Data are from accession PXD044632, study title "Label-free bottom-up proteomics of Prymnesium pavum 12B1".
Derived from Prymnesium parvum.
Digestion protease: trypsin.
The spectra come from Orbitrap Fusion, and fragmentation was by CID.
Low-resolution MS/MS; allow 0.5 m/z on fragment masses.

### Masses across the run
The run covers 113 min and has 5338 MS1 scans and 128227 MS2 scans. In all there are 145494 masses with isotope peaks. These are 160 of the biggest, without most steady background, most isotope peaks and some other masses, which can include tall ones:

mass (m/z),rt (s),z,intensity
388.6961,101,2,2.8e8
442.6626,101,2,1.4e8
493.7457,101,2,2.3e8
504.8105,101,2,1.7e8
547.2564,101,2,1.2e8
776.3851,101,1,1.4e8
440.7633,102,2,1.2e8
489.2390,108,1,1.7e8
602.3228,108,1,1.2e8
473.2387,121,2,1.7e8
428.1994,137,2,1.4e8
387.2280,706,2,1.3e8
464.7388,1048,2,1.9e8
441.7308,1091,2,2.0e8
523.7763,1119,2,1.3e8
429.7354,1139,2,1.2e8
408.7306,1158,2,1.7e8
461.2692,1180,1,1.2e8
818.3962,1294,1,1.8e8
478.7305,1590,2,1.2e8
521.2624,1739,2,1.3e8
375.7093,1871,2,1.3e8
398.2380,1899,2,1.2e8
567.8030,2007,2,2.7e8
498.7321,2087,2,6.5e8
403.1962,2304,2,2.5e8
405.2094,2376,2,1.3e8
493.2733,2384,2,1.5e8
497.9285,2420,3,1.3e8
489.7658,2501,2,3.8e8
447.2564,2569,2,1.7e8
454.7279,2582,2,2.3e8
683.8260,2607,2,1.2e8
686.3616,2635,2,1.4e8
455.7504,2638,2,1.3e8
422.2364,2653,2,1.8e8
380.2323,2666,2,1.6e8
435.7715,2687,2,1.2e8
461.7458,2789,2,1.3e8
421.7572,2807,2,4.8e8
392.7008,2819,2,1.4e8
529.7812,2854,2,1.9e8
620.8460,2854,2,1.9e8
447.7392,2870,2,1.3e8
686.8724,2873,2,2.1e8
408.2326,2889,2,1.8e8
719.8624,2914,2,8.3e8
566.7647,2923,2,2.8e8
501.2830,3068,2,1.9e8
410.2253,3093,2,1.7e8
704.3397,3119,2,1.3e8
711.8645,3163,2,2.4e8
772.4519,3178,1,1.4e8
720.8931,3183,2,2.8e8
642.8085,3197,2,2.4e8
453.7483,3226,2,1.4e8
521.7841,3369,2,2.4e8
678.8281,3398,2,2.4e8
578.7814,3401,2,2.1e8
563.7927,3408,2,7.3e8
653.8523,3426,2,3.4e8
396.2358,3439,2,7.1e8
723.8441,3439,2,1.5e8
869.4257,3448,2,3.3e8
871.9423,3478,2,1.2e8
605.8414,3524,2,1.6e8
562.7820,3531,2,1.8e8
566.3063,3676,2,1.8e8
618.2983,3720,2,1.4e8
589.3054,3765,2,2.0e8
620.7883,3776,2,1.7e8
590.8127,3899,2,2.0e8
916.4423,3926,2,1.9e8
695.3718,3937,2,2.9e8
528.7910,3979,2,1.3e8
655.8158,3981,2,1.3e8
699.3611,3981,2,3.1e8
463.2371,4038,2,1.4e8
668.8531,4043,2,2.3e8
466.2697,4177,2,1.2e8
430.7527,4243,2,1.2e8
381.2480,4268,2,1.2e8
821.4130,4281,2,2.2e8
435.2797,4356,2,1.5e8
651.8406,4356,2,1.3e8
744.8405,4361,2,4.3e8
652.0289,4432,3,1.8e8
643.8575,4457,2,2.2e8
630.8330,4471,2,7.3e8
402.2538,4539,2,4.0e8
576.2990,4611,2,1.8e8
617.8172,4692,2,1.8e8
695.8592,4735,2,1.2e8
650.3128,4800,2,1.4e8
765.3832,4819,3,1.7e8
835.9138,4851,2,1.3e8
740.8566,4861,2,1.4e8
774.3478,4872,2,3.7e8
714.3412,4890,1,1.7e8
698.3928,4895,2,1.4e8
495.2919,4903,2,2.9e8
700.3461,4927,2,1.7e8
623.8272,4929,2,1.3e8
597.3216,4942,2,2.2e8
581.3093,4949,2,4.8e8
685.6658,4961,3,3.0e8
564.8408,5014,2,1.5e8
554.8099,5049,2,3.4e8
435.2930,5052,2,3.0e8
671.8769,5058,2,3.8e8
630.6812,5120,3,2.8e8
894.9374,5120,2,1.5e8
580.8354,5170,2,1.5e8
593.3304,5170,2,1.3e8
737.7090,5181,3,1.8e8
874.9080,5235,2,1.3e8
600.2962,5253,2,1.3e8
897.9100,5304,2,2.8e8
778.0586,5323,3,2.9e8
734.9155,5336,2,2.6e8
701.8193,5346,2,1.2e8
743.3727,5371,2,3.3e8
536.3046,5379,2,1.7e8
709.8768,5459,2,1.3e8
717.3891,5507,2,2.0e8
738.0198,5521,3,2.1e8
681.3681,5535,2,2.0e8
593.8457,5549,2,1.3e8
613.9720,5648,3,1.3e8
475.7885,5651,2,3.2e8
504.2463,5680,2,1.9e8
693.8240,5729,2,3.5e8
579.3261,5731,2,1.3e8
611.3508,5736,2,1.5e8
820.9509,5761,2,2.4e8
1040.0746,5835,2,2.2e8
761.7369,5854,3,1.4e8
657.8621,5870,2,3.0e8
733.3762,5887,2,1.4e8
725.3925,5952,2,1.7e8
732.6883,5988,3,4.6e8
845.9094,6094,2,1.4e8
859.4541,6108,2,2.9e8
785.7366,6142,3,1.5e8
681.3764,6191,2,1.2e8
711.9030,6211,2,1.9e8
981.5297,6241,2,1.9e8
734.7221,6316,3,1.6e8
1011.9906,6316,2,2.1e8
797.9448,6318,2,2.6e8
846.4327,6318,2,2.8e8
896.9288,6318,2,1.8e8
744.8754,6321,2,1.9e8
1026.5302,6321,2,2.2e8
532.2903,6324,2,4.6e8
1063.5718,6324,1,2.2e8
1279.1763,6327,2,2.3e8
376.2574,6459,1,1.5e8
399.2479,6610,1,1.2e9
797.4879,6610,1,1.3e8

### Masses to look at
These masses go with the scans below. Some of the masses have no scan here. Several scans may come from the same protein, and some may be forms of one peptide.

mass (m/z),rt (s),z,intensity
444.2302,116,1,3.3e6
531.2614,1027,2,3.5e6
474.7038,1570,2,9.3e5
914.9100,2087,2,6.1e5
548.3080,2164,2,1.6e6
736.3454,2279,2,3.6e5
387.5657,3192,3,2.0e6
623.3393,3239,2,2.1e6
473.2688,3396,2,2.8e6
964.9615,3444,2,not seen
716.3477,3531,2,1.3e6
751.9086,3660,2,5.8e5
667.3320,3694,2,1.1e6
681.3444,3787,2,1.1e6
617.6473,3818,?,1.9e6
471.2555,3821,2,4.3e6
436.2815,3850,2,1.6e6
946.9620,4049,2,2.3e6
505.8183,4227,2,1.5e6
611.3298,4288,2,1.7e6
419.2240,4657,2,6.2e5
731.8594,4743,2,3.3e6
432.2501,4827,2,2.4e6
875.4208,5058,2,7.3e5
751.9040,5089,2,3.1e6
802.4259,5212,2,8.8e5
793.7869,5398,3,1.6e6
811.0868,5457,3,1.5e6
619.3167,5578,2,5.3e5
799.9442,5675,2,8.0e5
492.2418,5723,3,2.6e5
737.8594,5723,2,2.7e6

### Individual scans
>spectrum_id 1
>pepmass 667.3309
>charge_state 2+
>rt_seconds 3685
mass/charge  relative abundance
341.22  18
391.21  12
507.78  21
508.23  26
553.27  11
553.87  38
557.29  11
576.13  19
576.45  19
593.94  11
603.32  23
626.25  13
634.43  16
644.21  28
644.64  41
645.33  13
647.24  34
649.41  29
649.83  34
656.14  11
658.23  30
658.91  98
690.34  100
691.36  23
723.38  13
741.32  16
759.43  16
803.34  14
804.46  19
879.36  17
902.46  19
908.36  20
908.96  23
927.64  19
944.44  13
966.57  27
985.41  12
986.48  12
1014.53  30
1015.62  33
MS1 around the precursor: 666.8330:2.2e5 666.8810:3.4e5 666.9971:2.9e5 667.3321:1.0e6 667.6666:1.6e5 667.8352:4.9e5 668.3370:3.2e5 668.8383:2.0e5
Best candidate: SLDSQLPPYGEK (confidence 50%); alternatively another sequence or form (confidence 50%)
Source protein: phosphoglycerate mutase (2,3-diphosphoglycerate-dependent) (AB1Y20_013075, A0AB34IKE2), if the peptide is right
Assignments: 690.34: y6; 803.34: y7; 644.21: b6; 741.32: b7; 626.25: b6-H2O; 723.38: b7-H2O; 658.23: p-H2O(2+); 691.36: y6+i

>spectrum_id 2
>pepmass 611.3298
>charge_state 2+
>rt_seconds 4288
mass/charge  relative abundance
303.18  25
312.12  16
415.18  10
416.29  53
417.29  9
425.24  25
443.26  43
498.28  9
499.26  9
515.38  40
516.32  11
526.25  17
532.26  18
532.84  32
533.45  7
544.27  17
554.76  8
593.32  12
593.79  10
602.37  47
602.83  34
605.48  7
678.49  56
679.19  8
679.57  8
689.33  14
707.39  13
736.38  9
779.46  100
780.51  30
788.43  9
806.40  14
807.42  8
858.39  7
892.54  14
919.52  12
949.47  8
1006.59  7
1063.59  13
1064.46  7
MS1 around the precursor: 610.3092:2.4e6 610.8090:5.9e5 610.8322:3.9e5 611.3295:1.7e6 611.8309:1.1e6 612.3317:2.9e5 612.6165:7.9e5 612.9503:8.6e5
Best candidate: SAGGGLTYVLQR (confidence 99%)
Source protein: Peptidase M50 domain-containing protein (AB1Y20_015797, A0AB34JYX0)
Assignments: 303.18: y2; 416.29: y3; 515.38: y4; 678.49: y5; 779.46: y6; 892.54: y7; 949.47: y8; 1006.59: y9; 1063.59: y10; 532.26: y10(2+); 443.26: b6; 544.27: b7; 707.39: b8; 806.40: b9; 919.52: b10; 498.28: y4-NH3; 312.12: b5-H2O; 425.24: b6-H2O; 526.25: b7-H2O; 689.33: b8-H2O; 788.43: b9-H2O; 602.37: p-H2O(2+); 417.29: y3+i; 516.32: y4+i; 780.51: y6+i; 807.42: b9+i; 1064.46: y10+i

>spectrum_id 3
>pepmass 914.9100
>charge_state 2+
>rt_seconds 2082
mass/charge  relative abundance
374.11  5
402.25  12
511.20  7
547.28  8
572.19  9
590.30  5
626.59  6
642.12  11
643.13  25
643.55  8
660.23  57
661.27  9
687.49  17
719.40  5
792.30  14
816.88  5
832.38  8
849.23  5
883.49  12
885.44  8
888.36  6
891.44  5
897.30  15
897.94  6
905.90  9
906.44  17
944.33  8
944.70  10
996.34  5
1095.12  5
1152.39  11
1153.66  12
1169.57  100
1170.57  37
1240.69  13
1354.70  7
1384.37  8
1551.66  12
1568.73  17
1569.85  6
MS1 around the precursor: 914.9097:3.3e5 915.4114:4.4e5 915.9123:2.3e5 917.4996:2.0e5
Best candidate: DMGGNNAPQEQNQAINK (confidence 99%)
Source protein: ODAD1 central coiled coil region domain-containing protein (AB1Y20_019575, A0AB34JSR9)
Assignments: 374.11: y3; 687.49: y6; 944.70: y8; 1169.57: y10; 1240.69: y11; 1354.70: y12; 792.30: y15(2+); 660.23: b7; 885.44: b9; 1384.37: b13; 1568.73: b15; 572.19: b6-NH3; 642.12: b7-H2O; 643.13: b7-NH3; 996.34: b10-H2O; 1551.66: b15-NH3; 905.90: p-H2O(2+); 661.27: b7+i; 1170.57: y10+i; 1569.85: b15+i

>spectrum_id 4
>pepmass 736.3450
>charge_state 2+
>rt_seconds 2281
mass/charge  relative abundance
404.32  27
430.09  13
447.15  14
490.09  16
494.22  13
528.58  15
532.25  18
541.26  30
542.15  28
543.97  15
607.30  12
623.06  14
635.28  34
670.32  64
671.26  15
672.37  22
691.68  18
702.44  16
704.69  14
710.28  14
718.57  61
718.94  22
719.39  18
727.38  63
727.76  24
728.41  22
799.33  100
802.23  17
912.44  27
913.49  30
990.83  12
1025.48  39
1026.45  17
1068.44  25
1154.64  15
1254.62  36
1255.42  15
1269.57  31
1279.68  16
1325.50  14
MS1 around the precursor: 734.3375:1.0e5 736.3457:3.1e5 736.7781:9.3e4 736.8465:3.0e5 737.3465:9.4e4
Best candidate: TTDELLEEHGEAK (confidence 99%)
Source protein: phosphoglycerate mutase (2,3-diphosphoglycerate-dependent) (AB1Y20_013075, A0AB34IKE2)
Assignments: 404.32: y4; 541.26: y5; 670.32: y6; 799.33: y7; 912.44: y8; 1025.48: y9; 1154.64: y10; 1269.57: y11; 635.28: y11(2+); 447.15: b4; 802.23: b7; 1068.44: b9; 1254.62: b11; 1325.50: b12; 430.09: b4-NH3; 913.49: b8-H2O; 532.25: a5; 727.38: p-H2O(2+); 671.26: y6+i; 1026.45: y9+i

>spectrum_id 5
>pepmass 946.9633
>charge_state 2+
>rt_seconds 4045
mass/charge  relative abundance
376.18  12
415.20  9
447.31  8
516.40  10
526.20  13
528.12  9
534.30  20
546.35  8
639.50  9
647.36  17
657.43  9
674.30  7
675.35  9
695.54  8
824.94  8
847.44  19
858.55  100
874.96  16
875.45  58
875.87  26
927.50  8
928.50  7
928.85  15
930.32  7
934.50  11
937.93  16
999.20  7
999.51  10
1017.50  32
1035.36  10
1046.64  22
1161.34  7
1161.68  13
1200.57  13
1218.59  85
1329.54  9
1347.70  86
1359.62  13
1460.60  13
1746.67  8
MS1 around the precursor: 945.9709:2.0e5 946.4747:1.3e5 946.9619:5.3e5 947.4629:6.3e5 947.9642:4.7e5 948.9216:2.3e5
Best candidate: LMSTIEGDTSPNLSATQK (confidence 99%)
Source protein: Phosphotransferase (AB1Y20_009144, A0AB34JZI5)
Assignments: 376.18: y3; 447.31: y4; 534.30: y5; 647.36: y6; 858.55: y8; 1046.64: y10; 1161.68: y11; 1218.59: y12; 1347.70: y13; 674.30: y13(2+); 1460.60: y14; 824.94: y16(2+); 546.35: b5; 675.35: b6; 847.44: b8; 1035.36: b10; 1359.62: b13; 1746.67: b17; 516.40: y5-H2O; 927.50: y9-H2O; 1200.57: y12-H2O; 1329.54: y13-H2O; 415.20: b4-H2O; 528.12: b5-H2O; 657.43: b6-H2O; 930.32: b9-H2O; 1017.50: b10-H2O; 937.93: p-H2O(2+)

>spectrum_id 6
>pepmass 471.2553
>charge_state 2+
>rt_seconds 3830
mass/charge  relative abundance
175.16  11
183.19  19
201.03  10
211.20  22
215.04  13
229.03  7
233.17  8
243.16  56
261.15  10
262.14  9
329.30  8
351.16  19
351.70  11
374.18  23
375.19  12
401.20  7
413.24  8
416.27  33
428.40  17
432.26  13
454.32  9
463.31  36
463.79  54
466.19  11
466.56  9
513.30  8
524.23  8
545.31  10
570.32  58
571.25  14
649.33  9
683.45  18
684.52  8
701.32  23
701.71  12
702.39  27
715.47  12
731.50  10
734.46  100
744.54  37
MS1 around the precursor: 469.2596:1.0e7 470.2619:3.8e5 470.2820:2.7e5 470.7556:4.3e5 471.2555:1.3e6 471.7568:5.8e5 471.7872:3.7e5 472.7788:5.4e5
Best candidate: no reliable match

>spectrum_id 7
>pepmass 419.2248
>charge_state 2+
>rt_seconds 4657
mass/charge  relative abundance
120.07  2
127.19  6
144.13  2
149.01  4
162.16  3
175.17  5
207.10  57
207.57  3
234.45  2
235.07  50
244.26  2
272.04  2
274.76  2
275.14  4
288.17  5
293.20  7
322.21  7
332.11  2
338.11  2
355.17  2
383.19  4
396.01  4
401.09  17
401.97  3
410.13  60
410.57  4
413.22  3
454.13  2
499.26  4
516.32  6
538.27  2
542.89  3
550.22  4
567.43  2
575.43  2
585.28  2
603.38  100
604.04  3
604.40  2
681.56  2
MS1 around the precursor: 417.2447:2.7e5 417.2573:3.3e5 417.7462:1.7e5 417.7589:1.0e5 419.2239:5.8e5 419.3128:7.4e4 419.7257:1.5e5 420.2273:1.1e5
Best candidate: SFSDLLR (confidence 99%)
Source protein: Phosphatidylinositol 3-kinase (AB1Y20_003170, A0AB34JDJ2)
Assignments: 175.17: y1; 288.17: y2; 401.09: y3; 516.32: y4; 603.38: y5; 235.07: b2; 322.21: b3; 550.22: b5; 499.26: y4-NH3; 585.28: y5-H2O; 207.10: a2; 410.13: p-H2O(2+); 120.07: immonium F; 401.97: y3+i

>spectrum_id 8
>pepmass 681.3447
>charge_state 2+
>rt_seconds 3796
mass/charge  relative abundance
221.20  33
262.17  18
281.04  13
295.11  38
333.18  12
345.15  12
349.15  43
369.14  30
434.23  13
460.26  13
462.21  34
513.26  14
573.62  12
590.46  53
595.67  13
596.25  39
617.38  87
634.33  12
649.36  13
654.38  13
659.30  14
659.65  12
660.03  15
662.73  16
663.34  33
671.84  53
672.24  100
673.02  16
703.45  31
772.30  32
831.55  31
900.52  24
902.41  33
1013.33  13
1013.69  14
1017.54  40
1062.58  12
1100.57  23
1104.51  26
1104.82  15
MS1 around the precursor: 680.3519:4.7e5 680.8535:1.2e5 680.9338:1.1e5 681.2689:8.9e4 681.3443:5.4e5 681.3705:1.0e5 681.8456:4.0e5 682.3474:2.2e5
Best candidate: SGLSDAQIQLSDK (confidence 99%)
Source protein: Peptidase M50 domain-containing protein (AB1Y20_015797, A0AB34JYX0)
Assignments: 262.17: y2; 349.15: y3; 462.21: y4; 590.46: y5; 703.45: y6; 831.55: y7; 902.41: y8; 1017.54: y9; 1104.51: y10; 345.15: b4; 460.26: b5; 659.30: b7; 772.30: b8; 900.52: b9; 1013.69: b10; 1100.57: b11; 513.26: b6-H2O; 672.24: p-H2O(2+)

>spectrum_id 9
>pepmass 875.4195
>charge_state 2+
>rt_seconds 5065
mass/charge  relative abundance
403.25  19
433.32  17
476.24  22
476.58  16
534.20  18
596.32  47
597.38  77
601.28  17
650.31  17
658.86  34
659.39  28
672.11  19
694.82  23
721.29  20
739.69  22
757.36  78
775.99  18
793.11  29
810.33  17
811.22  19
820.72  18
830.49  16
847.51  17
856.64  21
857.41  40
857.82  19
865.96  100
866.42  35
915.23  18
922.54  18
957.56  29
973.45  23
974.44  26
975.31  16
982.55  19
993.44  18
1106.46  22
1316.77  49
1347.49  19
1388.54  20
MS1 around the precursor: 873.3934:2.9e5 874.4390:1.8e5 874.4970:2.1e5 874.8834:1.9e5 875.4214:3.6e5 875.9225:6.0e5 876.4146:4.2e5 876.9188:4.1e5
Best candidate: VSAAFSTEAEPAWVER (confidence 90%)
Source protein: EamA domain-containing protein (AB1Y20_019662, A0AB34JT15)
Assignments: 403.25: y3; 757.36: y6; 957.56: y8; 476.24: b5; 793.11: b8; 993.44: b10; 1347.49: b13; 865.96: p-H2O(2+)

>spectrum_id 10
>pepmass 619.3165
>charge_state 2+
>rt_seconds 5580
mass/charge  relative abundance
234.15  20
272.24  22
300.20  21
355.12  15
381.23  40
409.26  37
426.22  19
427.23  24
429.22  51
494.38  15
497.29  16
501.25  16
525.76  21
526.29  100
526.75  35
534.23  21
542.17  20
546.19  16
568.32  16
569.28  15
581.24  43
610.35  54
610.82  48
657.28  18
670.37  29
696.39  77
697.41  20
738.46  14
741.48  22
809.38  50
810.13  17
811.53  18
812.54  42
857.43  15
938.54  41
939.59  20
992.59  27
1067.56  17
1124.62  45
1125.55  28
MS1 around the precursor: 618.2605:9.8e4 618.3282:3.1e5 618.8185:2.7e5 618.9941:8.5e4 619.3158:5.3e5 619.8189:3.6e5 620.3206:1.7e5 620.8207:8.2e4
Best candidate: IGEELDSIFSK (confidence 99%)
Source protein: EF-hand domain-containing protein (AB1Y20_014729, A0AB34IEG2)
Assignments: 234.15: y2; 381.23: y3; 494.38: y4; 581.24: y5; 696.39: y6; 809.38: y7; 938.54: y8; 1067.56: y9; 534.23: y9(2+); 1124.62: y10; 300.20: b3; 429.22: b4; 542.17: b5; 657.28: b6; 857.43: b8; 272.24: a3; 610.35: p-H2O(2+); 697.41: y6+i; 939.59: y8+i; 1125.55: y10+i

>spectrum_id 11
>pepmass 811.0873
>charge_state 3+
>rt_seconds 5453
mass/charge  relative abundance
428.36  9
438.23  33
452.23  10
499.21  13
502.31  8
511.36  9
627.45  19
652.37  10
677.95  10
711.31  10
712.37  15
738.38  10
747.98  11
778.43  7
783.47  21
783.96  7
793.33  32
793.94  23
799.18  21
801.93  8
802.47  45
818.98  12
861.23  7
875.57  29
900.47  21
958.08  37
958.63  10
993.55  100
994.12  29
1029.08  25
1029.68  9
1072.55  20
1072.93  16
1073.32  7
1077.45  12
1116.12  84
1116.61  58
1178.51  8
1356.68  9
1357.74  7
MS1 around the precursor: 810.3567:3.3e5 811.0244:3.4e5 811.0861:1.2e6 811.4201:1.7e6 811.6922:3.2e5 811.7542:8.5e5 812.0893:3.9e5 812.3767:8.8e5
Best candidate: SLSSAADYAAAAVSYKPPVAPAAPR (confidence 99%)
Source protein: RanBP2-type domain-containing protein (AB1Y20_002704, A0AB34JA39)
Assignments: 511.36: y5; 778.43: y8; 875.57: y9; 438.23: y9(2+); 502.31: y10(2+); 627.45: y12(2+); 712.37: y14(2+); 747.98: y15(2+); 783.47: y16(2+); 900.47: y18(2+); 958.08: y19(2+); 993.55: y20(2+); 1029.08: y21(2+); 1072.55: y22(2+); 1116.12: y23(2+); 1178.51: b13; 428.36: b5-H2O; 499.21: b6-H2O or y15(3+)

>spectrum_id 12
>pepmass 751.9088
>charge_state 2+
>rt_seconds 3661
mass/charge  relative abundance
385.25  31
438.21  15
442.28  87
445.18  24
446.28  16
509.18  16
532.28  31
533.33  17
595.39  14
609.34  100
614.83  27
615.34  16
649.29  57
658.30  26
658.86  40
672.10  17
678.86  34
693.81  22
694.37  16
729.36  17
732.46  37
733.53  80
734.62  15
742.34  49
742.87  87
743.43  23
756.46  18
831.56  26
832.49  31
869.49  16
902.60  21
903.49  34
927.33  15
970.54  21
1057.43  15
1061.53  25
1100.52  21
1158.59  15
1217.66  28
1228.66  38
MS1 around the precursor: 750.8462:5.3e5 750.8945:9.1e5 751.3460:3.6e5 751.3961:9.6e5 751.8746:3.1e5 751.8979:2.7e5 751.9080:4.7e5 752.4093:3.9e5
Best candidate: TTAATSTLNTVGPIR (confidence 99%)
Source protein: Prostaglandin E synthase 2 (AB1Y20_001201, A0AB34KCW6)
Assignments: 385.25: y3; 442.28: y4; 756.46: y7; 869.49: y8; 970.54: y9; 1057.43: y10; 1158.59: y11; 615.34: y12(2+); 1061.53: b11; 729.36: b8-H2O; 1100.52: b12-H2O; 742.87: p-H2O(2+)

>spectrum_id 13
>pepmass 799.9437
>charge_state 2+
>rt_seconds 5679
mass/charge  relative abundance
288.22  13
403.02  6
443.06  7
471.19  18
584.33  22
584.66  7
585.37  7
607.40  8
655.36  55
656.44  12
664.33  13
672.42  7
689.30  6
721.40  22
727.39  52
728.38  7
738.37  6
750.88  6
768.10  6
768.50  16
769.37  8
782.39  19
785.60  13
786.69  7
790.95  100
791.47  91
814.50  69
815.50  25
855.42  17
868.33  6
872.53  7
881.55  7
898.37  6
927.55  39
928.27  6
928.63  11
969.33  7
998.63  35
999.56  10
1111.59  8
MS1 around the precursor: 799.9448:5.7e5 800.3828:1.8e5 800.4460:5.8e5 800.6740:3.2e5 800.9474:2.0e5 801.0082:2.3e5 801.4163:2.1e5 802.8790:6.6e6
Best candidate: QPVYLALSPEAAALR (confidence 99%)
Source protein: Peptidase M50 domain-containing protein (AB1Y20_015797, A0AB34JYX0)
Assignments: 288.22: y2; 727.39: y7; 814.50: y8; 927.55: y9; 998.63: y10; 1111.59: y11; 672.42: b6; 785.60: b7; 872.53: b8; 471.19: b4-NH3; 584.33: b5-NH3; 655.36: b6-NH3; 768.50: b7-NH3; 855.42: b8-NH3; 790.95: p-H2O(2+); 656.44: b6-NH3+i; 728.38: y7+i; 769.37: b7-NH3+i; 786.69: b7+i; 815.50: y8+i; 999.56: y10+i

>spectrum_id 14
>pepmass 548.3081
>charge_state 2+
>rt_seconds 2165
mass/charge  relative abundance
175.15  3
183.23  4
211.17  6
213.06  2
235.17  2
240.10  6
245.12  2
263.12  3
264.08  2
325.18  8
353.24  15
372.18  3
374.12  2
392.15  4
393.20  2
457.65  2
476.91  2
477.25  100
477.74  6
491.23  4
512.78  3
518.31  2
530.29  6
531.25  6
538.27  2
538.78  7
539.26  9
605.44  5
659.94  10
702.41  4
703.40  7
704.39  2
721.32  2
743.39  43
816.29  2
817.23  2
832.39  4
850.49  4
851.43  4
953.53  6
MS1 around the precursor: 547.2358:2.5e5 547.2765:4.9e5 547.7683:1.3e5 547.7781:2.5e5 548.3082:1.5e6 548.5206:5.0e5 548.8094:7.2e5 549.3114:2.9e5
Best candidate: AAPLPGAAAAASK (confidence 90%)
Source protein: RanBP2-type domain-containing protein (AB1Y20_002704, A0AB34JA39)
Assignments: 743.39: y9; 372.18: y9(2+); 953.53: y11; 477.25: y11(2+); 512.78: y12(2+); 240.10: b3; 353.24: b4; 702.41: b9-H2O; 325.18: a4; 539.26: p-H2O(2+)

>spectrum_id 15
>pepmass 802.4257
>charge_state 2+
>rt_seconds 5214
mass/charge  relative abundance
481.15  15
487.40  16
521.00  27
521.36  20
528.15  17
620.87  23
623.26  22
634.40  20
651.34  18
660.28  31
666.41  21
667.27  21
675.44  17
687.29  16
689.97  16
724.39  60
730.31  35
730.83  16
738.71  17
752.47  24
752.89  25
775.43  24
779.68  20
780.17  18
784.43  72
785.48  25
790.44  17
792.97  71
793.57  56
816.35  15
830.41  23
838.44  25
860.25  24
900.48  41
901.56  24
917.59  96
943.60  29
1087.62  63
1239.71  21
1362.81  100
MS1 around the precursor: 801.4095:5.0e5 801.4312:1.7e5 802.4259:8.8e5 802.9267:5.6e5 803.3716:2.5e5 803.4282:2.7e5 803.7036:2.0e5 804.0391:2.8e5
Best candidate: IQSSTGISDIDQLVK (confidence 90%)
Source protein: ODAD1 central coiled coil region domain-containing protein (AB1Y20_019575, A0AB34JSR9)
Assignments: 487.40: y4; 830.41: y7; 917.59: y8; 1087.62: y10; 1362.81: y13; 687.29: b7; 792.97: p-H2O(2+)

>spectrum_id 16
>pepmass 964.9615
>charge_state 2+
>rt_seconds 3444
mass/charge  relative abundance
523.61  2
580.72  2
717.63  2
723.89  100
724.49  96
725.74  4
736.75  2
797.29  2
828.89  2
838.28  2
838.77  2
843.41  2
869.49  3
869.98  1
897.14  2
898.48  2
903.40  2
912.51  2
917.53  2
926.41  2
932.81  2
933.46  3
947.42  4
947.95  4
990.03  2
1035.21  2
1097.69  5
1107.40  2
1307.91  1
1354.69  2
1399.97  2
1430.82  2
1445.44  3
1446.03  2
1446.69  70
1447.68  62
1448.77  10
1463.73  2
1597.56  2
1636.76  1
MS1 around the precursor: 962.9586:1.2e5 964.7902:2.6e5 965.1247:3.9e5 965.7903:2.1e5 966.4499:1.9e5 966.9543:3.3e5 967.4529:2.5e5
Best candidate: M(ox)PPYANAAPAPLASNGGASR (confidence 60%); alternatively another sequence or form (confidence 40%)
Source protein: RanBP2-type domain-containing protein (AB1Y20_002704, A0AB34JA39), if the peptide is right
Assignments: 843.41: y18(2+)

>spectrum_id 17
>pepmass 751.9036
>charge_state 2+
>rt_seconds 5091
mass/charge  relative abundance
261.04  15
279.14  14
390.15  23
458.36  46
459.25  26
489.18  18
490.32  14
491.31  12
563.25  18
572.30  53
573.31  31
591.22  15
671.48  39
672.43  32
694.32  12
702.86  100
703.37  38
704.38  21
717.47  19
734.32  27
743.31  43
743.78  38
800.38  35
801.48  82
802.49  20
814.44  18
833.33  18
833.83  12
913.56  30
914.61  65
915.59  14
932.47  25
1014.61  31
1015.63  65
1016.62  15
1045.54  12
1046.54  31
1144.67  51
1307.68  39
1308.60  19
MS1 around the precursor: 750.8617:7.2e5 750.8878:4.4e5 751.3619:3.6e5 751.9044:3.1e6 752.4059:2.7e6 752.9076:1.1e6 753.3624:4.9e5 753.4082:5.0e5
Best candidate: VPYETLEVNPLTK (confidence 99%)
Source protein: Prostaglandin E synthase 2 (AB1Y20_001201, A0AB34KCW6)
Assignments: 458.36: y4; 671.48: y6; 800.38: y7; 913.56: y8; 1014.61: y9; 702.86: y12(2+); 489.18: b4; 703.37: b6; 1045.54: b9; 814.44: b7-H2O; 743.31: p-H2O(2+); 704.38: b6+i

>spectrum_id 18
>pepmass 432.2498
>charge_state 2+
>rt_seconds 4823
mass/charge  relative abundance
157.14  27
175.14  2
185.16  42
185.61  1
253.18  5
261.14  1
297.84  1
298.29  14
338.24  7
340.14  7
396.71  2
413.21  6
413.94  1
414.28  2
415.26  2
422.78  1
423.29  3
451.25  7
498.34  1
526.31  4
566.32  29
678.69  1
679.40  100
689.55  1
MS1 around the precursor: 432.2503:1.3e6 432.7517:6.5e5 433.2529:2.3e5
Best candidate: ALLDLYR (confidence 99%)
Source protein: Prostaglandin E synthase 2 (AB1Y20_001201, A0AB34KCW6)
Assignments: 175.14: y1; 338.24: y2; 451.25: y3; 566.32: y4; 679.40: y5; 340.14: y5(2+); 185.16: b2; 298.29: b3; 413.21: b4; 526.31: b5; 157.14: a2 or y1-H2O; 423.29: p-H2O(2+)

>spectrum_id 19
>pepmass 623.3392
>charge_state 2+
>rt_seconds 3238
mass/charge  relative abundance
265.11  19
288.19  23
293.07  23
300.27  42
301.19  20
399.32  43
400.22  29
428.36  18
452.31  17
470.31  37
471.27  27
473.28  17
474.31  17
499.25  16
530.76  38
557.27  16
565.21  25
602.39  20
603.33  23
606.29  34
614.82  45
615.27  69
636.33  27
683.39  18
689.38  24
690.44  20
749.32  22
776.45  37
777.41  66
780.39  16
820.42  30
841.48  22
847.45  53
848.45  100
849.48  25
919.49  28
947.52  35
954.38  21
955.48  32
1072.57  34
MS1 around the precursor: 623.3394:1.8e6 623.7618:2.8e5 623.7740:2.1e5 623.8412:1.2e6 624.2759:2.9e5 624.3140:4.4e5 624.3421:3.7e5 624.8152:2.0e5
Best candidate: SVLVASSENAIR (confidence 99%)
Source protein: phosphoglycerate mutase (2,3-diphosphoglycerate-dependent) (AB1Y20_013075, A0AB34IKE2)
Assignments: 288.19: y2; 473.28: y4; 602.39: y5; 689.38: y6; 776.45: y7; 847.45: y8; 530.76: y10(2+); 300.27: b3; 399.32: b4; 470.31: b5; 557.27: b6; 452.31: b5-H2O; 614.82: p-H2O(2+)

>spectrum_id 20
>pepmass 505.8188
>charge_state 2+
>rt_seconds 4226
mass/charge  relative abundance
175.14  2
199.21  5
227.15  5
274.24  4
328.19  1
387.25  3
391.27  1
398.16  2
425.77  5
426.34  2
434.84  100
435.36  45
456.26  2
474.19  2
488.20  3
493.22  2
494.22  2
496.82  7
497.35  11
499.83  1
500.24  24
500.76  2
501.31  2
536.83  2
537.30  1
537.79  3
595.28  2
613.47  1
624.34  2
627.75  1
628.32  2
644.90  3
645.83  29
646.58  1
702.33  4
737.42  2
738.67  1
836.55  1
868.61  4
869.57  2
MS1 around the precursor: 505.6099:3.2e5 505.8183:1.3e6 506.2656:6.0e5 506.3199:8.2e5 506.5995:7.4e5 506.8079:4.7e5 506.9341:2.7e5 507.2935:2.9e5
Best candidate: AAPGTLILVR (confidence 99%)
Source protein: phosphoglycerate mutase (2,3-diphosphoglycerate-dependent) (AB1Y20_013075, A0AB34IKE2)
Assignments: 175.14: y1; 274.24: y2; 387.25: y3; 500.24: y4; 868.61: y8; 434.84: y8(2+); 398.16: b5; 624.34: b7; 737.42: b8; 836.55: b9; 425.77: y8-H2O(2+); 496.82: p-H2O(2+); 869.57: y8+i

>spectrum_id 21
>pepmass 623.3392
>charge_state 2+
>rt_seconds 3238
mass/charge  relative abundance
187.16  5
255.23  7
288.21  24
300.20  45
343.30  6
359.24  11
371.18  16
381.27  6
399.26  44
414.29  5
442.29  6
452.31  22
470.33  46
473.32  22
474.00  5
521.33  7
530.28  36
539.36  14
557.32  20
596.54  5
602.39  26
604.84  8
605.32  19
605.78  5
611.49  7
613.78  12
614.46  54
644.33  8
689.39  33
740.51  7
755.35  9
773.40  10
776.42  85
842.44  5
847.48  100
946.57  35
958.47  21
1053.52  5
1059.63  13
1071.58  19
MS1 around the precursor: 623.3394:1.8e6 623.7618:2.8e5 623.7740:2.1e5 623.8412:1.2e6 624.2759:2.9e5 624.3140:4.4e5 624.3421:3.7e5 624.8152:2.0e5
The same precursor as scan 19 and at about the same time. The peaks in common include that scan's b6, y2, y4, y5, y6, y7, y8 and y10(2+).
Best candidate: SVLVASSENAIR (confidence 99%)
Source protein: phosphoglycerate mutase (2,3-diphosphoglycerate-dependent) (AB1Y20_013075, A0AB34IKE2)
Assignments: 288.21: y2; 359.24: y3; 473.32: y4; 602.39: y5; 689.39: y6; 776.42: y7; 847.48: y8; 946.57: y9; 474.00: y9(2+); 1059.63: y10; 530.28: y10(2+); 187.16: b2; 300.20: b3; 399.26: b4; 470.33: b5; 557.32: b6; 644.33: b7; 773.40: b8; 958.47: b10; 1071.58: b11; 521.33: y10-H2O(2+); 381.27: b4-H2O; 452.31: b5-H2O; 539.36: b6-H2O; 755.35: b8-H2O; 1053.52: b11-H2O; 371.18: a4; 442.29: a5; 614.46: p-H2O(2+)

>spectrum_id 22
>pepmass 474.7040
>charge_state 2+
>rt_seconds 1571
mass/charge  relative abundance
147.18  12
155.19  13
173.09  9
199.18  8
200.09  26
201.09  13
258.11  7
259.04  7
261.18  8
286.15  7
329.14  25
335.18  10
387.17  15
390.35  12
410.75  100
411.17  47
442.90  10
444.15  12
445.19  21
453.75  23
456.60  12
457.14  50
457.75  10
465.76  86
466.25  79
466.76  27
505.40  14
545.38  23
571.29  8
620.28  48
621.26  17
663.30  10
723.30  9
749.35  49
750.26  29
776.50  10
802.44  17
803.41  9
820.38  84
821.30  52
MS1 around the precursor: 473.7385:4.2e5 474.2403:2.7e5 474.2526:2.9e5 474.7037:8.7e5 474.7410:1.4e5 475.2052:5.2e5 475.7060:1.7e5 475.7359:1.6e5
Best candidate: GAAEDDGWK (confidence 99%)
Source protein: RanBP2-type domain-containing protein (AB1Y20_002704, A0AB34JA39)
Assignments: 147.18: y1; 390.35: y3; 505.40: y4; 620.28: y5; 749.35: y6; 820.38: y7; 410.75: y7(2+); 200.09: b3; 329.14: b4; 444.15: b5; 802.44: b8 or y7-H2O; 465.76: p-H2O(2+); 621.26: y5+i; 750.26: y6+i; 821.30: y7+i

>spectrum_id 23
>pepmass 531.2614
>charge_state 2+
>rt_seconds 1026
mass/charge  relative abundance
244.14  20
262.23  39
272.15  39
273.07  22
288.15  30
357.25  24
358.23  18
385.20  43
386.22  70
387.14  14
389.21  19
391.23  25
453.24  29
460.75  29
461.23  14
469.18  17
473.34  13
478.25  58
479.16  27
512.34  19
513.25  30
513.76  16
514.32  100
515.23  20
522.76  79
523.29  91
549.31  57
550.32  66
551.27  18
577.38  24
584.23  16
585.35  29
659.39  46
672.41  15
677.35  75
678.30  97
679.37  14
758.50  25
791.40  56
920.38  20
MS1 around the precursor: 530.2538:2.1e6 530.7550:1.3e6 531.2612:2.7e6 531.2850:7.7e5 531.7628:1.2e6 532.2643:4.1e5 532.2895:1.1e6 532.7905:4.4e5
Best candidate: AAEIQASESR (confidence 99%)
Source protein: RanBP2-type domain-containing protein (AB1Y20_002704, A0AB34JA39)
Assignments: 262.23: y2; 391.23: y3; 478.25: y4; 549.31: y5; 677.35: y6; 272.15: b3; 385.20: b4; 513.25: b5; 584.23: b6; 461.23: y4-NH3; 357.25: a4; 244.14: a3 or y2-H2O

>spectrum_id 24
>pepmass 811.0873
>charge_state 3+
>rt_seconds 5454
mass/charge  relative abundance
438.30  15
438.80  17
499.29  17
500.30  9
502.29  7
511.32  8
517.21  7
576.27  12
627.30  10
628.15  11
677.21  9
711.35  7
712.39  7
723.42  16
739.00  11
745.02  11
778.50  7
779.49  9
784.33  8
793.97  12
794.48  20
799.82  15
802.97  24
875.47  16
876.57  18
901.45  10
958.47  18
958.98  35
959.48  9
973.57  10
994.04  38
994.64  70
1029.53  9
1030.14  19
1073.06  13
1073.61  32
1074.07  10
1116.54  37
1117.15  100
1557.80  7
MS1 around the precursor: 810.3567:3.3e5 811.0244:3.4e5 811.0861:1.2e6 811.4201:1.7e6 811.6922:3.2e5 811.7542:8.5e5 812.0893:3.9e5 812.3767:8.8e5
The same precursor as scan 11 and at about the same time. Recurring here: scan 11's y8, y9, y9(2+), y10(2+), y12(2+), y19(2+), y21(2+) and y23(2+).
Best candidate: SLSSAADYAAAAVSYKPPVAPAAPR (confidence 90%)
Source protein: RanBP2-type domain-containing protein (AB1Y20_002704, A0AB34JA39)
Assignments: 511.32: y5; 778.50: y8; 875.47: y9; 438.30: y9(2+); 502.29: y10(2+); 627.30: y12(2+); 677.21: y13(2+); 958.47: y19(2+); 1029.53: y21(2+); 1073.06: y22(2+); 1116.54: y23(2+); 517.21: b6; 499.29: b6-H2O or y15(3+); 739.00: y15-H2O(2+) or y23-NH3(3+)

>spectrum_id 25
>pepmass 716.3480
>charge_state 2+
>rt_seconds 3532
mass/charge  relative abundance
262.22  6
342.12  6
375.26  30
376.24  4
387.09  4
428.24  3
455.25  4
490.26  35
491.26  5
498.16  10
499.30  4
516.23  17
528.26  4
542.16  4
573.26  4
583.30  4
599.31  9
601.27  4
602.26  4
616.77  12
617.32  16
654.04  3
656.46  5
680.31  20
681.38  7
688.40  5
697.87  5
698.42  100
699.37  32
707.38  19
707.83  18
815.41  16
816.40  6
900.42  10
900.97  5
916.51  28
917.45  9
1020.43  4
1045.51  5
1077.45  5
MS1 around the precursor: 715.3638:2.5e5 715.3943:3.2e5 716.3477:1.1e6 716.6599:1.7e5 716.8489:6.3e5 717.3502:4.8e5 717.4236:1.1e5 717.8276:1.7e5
Best candidate: AVDTETVPEDLSR (confidence 98%)
Source protein: Phosphatidylinositol 3-kinase (AB1Y20_003170, A0AB34JDJ2)
Assignments: 262.22: y2; 375.26: y3; 490.26: y4; 815.41: y7; 916.51: y8; 1045.51: y9; 387.09: b4; 516.23: b5; 617.32: b6; 601.27: y5-H2O; 498.16: b5-H2O; 599.31: b6-H2O; 698.42: b7-H2O; 688.40: a7; 707.38: p-H2O(2+); 376.24: y3+i; 491.26: y4+i; 499.30: b5-H2O+i; 699.37: b7-H2O+i; 816.40: y7+i; 917.45: y8+i

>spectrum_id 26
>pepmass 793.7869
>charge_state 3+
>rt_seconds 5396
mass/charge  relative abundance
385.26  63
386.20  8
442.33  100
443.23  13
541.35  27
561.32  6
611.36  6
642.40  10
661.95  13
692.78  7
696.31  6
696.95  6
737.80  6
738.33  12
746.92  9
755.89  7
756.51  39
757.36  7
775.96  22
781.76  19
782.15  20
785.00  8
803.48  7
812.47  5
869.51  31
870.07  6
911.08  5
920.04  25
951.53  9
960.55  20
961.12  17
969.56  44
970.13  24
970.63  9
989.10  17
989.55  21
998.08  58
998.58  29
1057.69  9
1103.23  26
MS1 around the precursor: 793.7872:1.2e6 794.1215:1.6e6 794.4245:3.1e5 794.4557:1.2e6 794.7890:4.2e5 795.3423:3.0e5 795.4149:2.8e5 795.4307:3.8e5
Relative to scan 12, this peptide measures about 876.54 Da heavier. Shared peaks include that scan's y3, y4, y7, y8 and y10.
Best candidate: ALTPGVKPLTTAATSTLNTVGPIR (confidence 90%)
Source protein: Prostaglandin E synthase 2 (AB1Y20_001201, A0AB34KCW6)
Assignments: 385.26: y3; 442.33: y4; 541.35: y5; 642.40: y6; 756.51: y7; 869.51: y8; 1057.69: y10; 611.36: b13(2+); 661.95: b14(2+); 755.89: b16(2+); 812.47: b17(2+); 920.04: b19(2+); 969.56: b20(2+); 998.08: b21(2+); 1103.23: b23(2+); 696.31: b15-H2O(2+); 746.92: b16-H2O(2+); 803.48: b17-H2O(2+); 911.08: b19-H2O(2+); 989.10: b21-H2O(2+); 960.55: b10-H2O or b20-H2O(2+); 386.20: y3+i; 443.23: y4+i; 757.36: y7+i

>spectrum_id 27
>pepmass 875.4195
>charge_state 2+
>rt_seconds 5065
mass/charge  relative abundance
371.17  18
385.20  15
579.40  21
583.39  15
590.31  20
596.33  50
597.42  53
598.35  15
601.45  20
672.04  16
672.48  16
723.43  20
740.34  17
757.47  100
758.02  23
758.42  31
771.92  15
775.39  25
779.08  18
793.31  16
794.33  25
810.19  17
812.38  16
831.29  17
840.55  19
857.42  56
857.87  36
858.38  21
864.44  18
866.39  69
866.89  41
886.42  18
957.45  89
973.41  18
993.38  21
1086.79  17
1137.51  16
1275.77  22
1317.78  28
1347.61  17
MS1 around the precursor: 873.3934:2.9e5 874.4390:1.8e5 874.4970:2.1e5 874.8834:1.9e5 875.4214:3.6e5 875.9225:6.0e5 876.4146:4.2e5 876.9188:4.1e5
The same precursor as scan 9 and at about the same time. Recurring here: that scan's b8, b10, b13, y6 and y8.
Best candidate: VSAAFSTEAEPAWVER (confidence 90%)
Source protein: EamA domain-containing protein (AB1Y20_019662, A0AB34JT15)
Assignments: 757.47: y6; 886.42: y7; 957.45: y8; 793.31: b8; 864.44: b9; 993.38: b10; 1347.61: b13; 385.20: y3-H2O; 740.34: y6-NH3; 775.39: b8-H2O; 866.39: p-H2O(2+)

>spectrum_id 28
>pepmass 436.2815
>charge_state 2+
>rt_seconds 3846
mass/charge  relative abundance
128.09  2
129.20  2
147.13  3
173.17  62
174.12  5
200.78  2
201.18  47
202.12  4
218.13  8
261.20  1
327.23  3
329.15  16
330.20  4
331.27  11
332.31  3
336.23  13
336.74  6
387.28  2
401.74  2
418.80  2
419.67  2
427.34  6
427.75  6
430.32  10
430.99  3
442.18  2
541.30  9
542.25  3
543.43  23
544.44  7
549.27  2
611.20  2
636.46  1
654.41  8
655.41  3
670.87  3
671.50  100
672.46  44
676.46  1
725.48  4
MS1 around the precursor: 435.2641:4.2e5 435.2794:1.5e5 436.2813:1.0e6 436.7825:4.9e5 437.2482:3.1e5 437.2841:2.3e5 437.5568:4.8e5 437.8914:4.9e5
Best candidate: SIQLVLAK (confidence 90%)
Source protein: Phosphotransferase (AB1Y20_009144, A0AB34JZI5)
Assignments: 147.13: y1; 218.13: y2; 331.27: y3; 430.32: y4; 543.43: y5; 671.50: y6; 336.23: y6(2+); 201.18: b2; 329.15: b3; 541.30: b5; 654.41: b6; 725.48: b7; 636.46: b6-H2O; 173.17: a2; 427.34: p-H2O(2+); 542.25: b5+i; 544.44: y5+i; 655.41: b6+i; 672.46: y6+i

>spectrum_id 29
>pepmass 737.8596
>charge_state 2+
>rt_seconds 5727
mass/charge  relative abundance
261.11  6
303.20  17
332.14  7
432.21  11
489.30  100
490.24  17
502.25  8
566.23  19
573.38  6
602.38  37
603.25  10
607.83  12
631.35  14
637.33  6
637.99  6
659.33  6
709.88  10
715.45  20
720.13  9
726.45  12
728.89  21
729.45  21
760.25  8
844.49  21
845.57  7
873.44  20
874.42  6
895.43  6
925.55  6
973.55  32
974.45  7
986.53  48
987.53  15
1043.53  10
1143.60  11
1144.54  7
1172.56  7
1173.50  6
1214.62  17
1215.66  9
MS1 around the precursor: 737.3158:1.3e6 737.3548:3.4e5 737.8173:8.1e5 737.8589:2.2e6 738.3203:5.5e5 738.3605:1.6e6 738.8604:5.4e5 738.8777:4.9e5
Best candidate: MEAGLEELLGEQR (confidence 99%)
Source protein: Phosphotransferase (AB1Y20_009144, A0AB34JZI5)
Assignments: 303.20: y2; 432.21: y3; 489.30: y4; 602.38: y5; 715.45: y6; 844.49: y7; 973.55: y8; 1143.60: y10; 1214.62: y11; 607.83: y11(2+); 261.11: b2; 332.14: b3; 502.25: b5; 631.35: b6; 760.25: b7; 873.44: b8; 986.53: b9; 1043.53: b10; 1172.56: b11; 728.89: p-H2O(2+); 490.24: y4+i; 603.25: y5+i; 845.57: y7+i; 874.42: b8+i; 974.45: y8+i; 987.53: b9+i; 1173.50: b11+i; 1215.66: y11+i

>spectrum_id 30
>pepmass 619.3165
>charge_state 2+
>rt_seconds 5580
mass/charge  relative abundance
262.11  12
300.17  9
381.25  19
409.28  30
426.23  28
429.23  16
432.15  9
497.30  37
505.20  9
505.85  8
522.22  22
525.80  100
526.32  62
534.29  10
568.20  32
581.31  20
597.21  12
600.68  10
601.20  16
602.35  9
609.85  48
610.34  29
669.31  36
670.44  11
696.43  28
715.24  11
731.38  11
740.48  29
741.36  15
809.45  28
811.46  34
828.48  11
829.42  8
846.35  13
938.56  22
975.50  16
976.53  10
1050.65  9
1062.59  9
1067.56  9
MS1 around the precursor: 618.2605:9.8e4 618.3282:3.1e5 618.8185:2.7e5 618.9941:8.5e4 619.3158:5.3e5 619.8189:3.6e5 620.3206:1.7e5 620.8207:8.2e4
Same precursor as scan 10 and at about the same time. The peaks in common include that scan's b4, y3, y5, y6, y7, y8, y9 and y9(2+).
Best candidate: IGEELDSIFSK (confidence 95%)
Source protein: EF-hand domain-containing protein (AB1Y20_014729, A0AB34IEG2)
Assignments: 381.25: y3; 581.31: y5; 696.43: y6; 809.45: y7; 938.56: y8; 1067.56: y9; 534.29: y9(2+); 300.17: b3; 429.23: b4; 609.85: p-H2O(2+)

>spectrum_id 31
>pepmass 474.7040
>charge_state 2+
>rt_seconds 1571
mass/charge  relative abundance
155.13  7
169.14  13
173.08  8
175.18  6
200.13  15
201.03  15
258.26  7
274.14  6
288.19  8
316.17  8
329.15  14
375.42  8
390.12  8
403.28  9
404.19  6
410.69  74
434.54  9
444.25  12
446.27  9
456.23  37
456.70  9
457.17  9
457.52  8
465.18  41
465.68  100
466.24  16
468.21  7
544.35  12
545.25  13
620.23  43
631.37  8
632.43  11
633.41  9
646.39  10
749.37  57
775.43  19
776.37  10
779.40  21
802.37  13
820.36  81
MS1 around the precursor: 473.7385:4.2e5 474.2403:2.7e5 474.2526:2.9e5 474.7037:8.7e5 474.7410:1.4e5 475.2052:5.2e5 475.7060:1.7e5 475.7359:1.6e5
Same precursor as scan 22 and at about the same time. Shared peaks include that scan's b3, b4, b5, y3, y5, y6, y7 and y7(2+).
Best candidate: GAAEDDGWK (confidence 99%)
Source protein: RanBP2-type domain-containing protein (AB1Y20_002704, A0AB34JA39)
Assignments: 390.12: y3; 620.23: y5; 749.37: y6; 375.42: y6(2+); 820.36: y7; 410.69: y7(2+); 446.27: y8(2+); 200.13: b3; 329.15: b4; 444.25: b5; 316.17: y2-NH3; 802.37: b8 or y7-H2O; 465.68: p-H2O(2+)

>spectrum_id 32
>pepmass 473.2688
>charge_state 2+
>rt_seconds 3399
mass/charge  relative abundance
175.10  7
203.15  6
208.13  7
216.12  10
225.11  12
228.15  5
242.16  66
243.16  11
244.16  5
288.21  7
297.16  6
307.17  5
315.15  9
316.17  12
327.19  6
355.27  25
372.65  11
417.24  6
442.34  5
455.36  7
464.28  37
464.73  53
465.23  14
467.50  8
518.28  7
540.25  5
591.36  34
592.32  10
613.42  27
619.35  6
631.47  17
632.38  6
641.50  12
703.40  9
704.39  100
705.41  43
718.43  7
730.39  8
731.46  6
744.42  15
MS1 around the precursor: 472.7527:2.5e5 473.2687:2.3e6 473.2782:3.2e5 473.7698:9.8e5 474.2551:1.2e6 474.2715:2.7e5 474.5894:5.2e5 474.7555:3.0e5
Best candidate: LQLSSELR (confidence 99%)
Source protein: Peptidase M50 domain-containing protein (AB1Y20_015797, A0AB34JYX0)
Assignments: 175.10: y1; 288.21: y2; 417.24: y3; 591.36: y5; 704.39: y6; 242.16: b2; 355.27: b3; 442.34: b4; 225.11: b2-NH3; 327.19: a3; 464.73: p-H2O(2+); 592.32: y5+i; 705.41: y6+i

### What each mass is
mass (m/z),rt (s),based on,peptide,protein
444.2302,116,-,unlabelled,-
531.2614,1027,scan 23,AAEIQASESR,RanBP2-type domain-containing protein (A0AB34JA39)
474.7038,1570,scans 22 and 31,GAAEDDGWK,RanBP2-type domain-containing protein (A0AB34JA39)
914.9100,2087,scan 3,DMGGNNAPQEQNQAINK,ODAD1 central coiled coil region domain-containing protein (A0AB34JSR9)
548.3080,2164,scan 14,AAPLPGAAAAASK,RanBP2-type domain-containing protein (A0AB34JA39)
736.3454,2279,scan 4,TTDELLEEHGEAK,"phosphoglycerate mutase (2,3-diphosphoglycerate-dependent) (A0AB34IKE2)"
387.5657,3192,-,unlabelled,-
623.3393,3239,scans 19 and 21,SVLVASSENAIR,"phosphoglycerate mutase (2,3-diphosphoglycerate-dependent) (A0AB34IKE2)"
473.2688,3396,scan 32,LQLSSELR,Peptidase M50 domain-containing protein (A0AB34JYX0)
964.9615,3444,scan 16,M(ox)PPYANAAPAPLASNGGASR (uncertain),"RanBP2-type domain-containing protein (A0AB34JA39), if the peptide is right"
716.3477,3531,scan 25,AVDTETVPEDLSR,Phosphatidylinositol 3-kinase (A0AB34JDJ2)
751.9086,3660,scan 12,TTAATSTLNTVGPIR,Prostaglandin E synthase 2 (A0AB34KCW6)
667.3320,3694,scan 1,SLDSQLPPYGEK (uncertain),"phosphoglycerate mutase (2,3-diphosphoglycerate-dependent) (A0AB34IKE2), if the peptide is right"
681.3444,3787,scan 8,SGLSDAQIQLSDK,Peptidase M50 domain-containing protein (A0AB34JYX0)
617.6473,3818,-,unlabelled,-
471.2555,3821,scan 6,unlabelled,-
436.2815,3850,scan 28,SIQLVLAK,Phosphotransferase (A0AB34JZI5)
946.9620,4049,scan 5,LMSTIEGDTSPNLSATQK,Phosphotransferase (A0AB34JZI5)
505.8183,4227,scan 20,AAPGTLILVR,"phosphoglycerate mutase (2,3-diphosphoglycerate-dependent) (A0AB34IKE2)"
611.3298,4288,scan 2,SAGGGLTYVLQR,Peptidase M50 domain-containing protein (A0AB34JYX0)
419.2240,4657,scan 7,SFSDLLR,Phosphatidylinositol 3-kinase (A0AB34JDJ2)
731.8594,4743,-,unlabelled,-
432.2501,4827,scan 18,ALLDLYR,Prostaglandin E synthase 2 (A0AB34KCW6)
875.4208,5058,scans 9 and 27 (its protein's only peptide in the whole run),VSAAFSTEAEPAWVER,EamA domain-containing protein (A0AB34JT15) (rests on one peptide)
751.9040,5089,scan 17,VPYETLEVNPLTK,Prostaglandin E synthase 2 (A0AB34KCW6)
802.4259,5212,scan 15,IQSSTGISDIDQLVK,ODAD1 central coiled coil region domain-containing protein (A0AB34JSR9)
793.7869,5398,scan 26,ALTPGVKPLTTAATSTLNTVGPIR,Prostaglandin E synthase 2 (A0AB34KCW6)
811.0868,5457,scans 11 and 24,SLSSAADYAAAAVSYKPPVAPAAPR,RanBP2-type domain-containing protein (A0AB34JA39)
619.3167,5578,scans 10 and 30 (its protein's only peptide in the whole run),IGEELDSIFSK,EF-hand domain-containing protein (A0AB34IEG2) (rests on one peptide)
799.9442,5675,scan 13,QPVYLALSPEAAALR,Peptidase M50 domain-containing protein (A0AB34JYX0)
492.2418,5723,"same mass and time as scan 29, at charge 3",MEAGLEELLGEQR,Phosphotransferase (A0AB34JZI5)
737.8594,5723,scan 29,MEAGLEELLGEQR,Phosphotransferase (A0AB34JZI5)

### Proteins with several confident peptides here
- Scans 2, 8, 13 and 32: 4 peptides of Peptidase M50 domain-containing protein (AB1Y20_015797, A0AB34JYX0). These scans cover residues 146-170, 218-225 and 250-264 of its 567 residues.
- Scans 3 and 15: 2 peptides of ODAD1 central coiled coil region domain-containing protein (AB1Y20_019575, A0AB34JSR9). These scans cover residues 122-138 and 311-325 of its 556 residues.
- Scans 4, 19, 20 and 21: 3 peptides of phosphoglycerate mutase (2,3-diphosphoglycerate-dependent) (AB1Y20_013075, A0AB34IKE2). These scans cover residues 28-37, 126-138 and 532-543 of its 618 residues. Scan 1 may belong here too.
- Scans 5, 28 and 29: 3 peptides of Phosphotransferase (AB1Y20_009144, A0AB34JZI5). These scans cover residues 378-395, 465-477 and 480-487 of its 504 residues.
- Scans 7 and 25: 2 peptides of Phosphatidylinositol 3-kinase (AB1Y20_003170, A0AB34JDJ2). These scans cover residues 388-400 and 999-1005 of its 1696 residues.
- Scans 11, 14, 22, 23, 24 and 31: 4 peptides of RanBP2-type domain-containing protein (AB1Y20_002704, A0AB34JA39). These scans cover residues 303-327, 381-390, 393-401 and 411-423 of its 440 residues. Scan 16 may belong here too.
- Scans 12, 17, 18 and 26: 4 peptides of Prostaglandin E synthase 2 (AB1Y20_001201, A0AB34KCW6). These scans cover residues 24-47 and 62-81 of its 296 residues.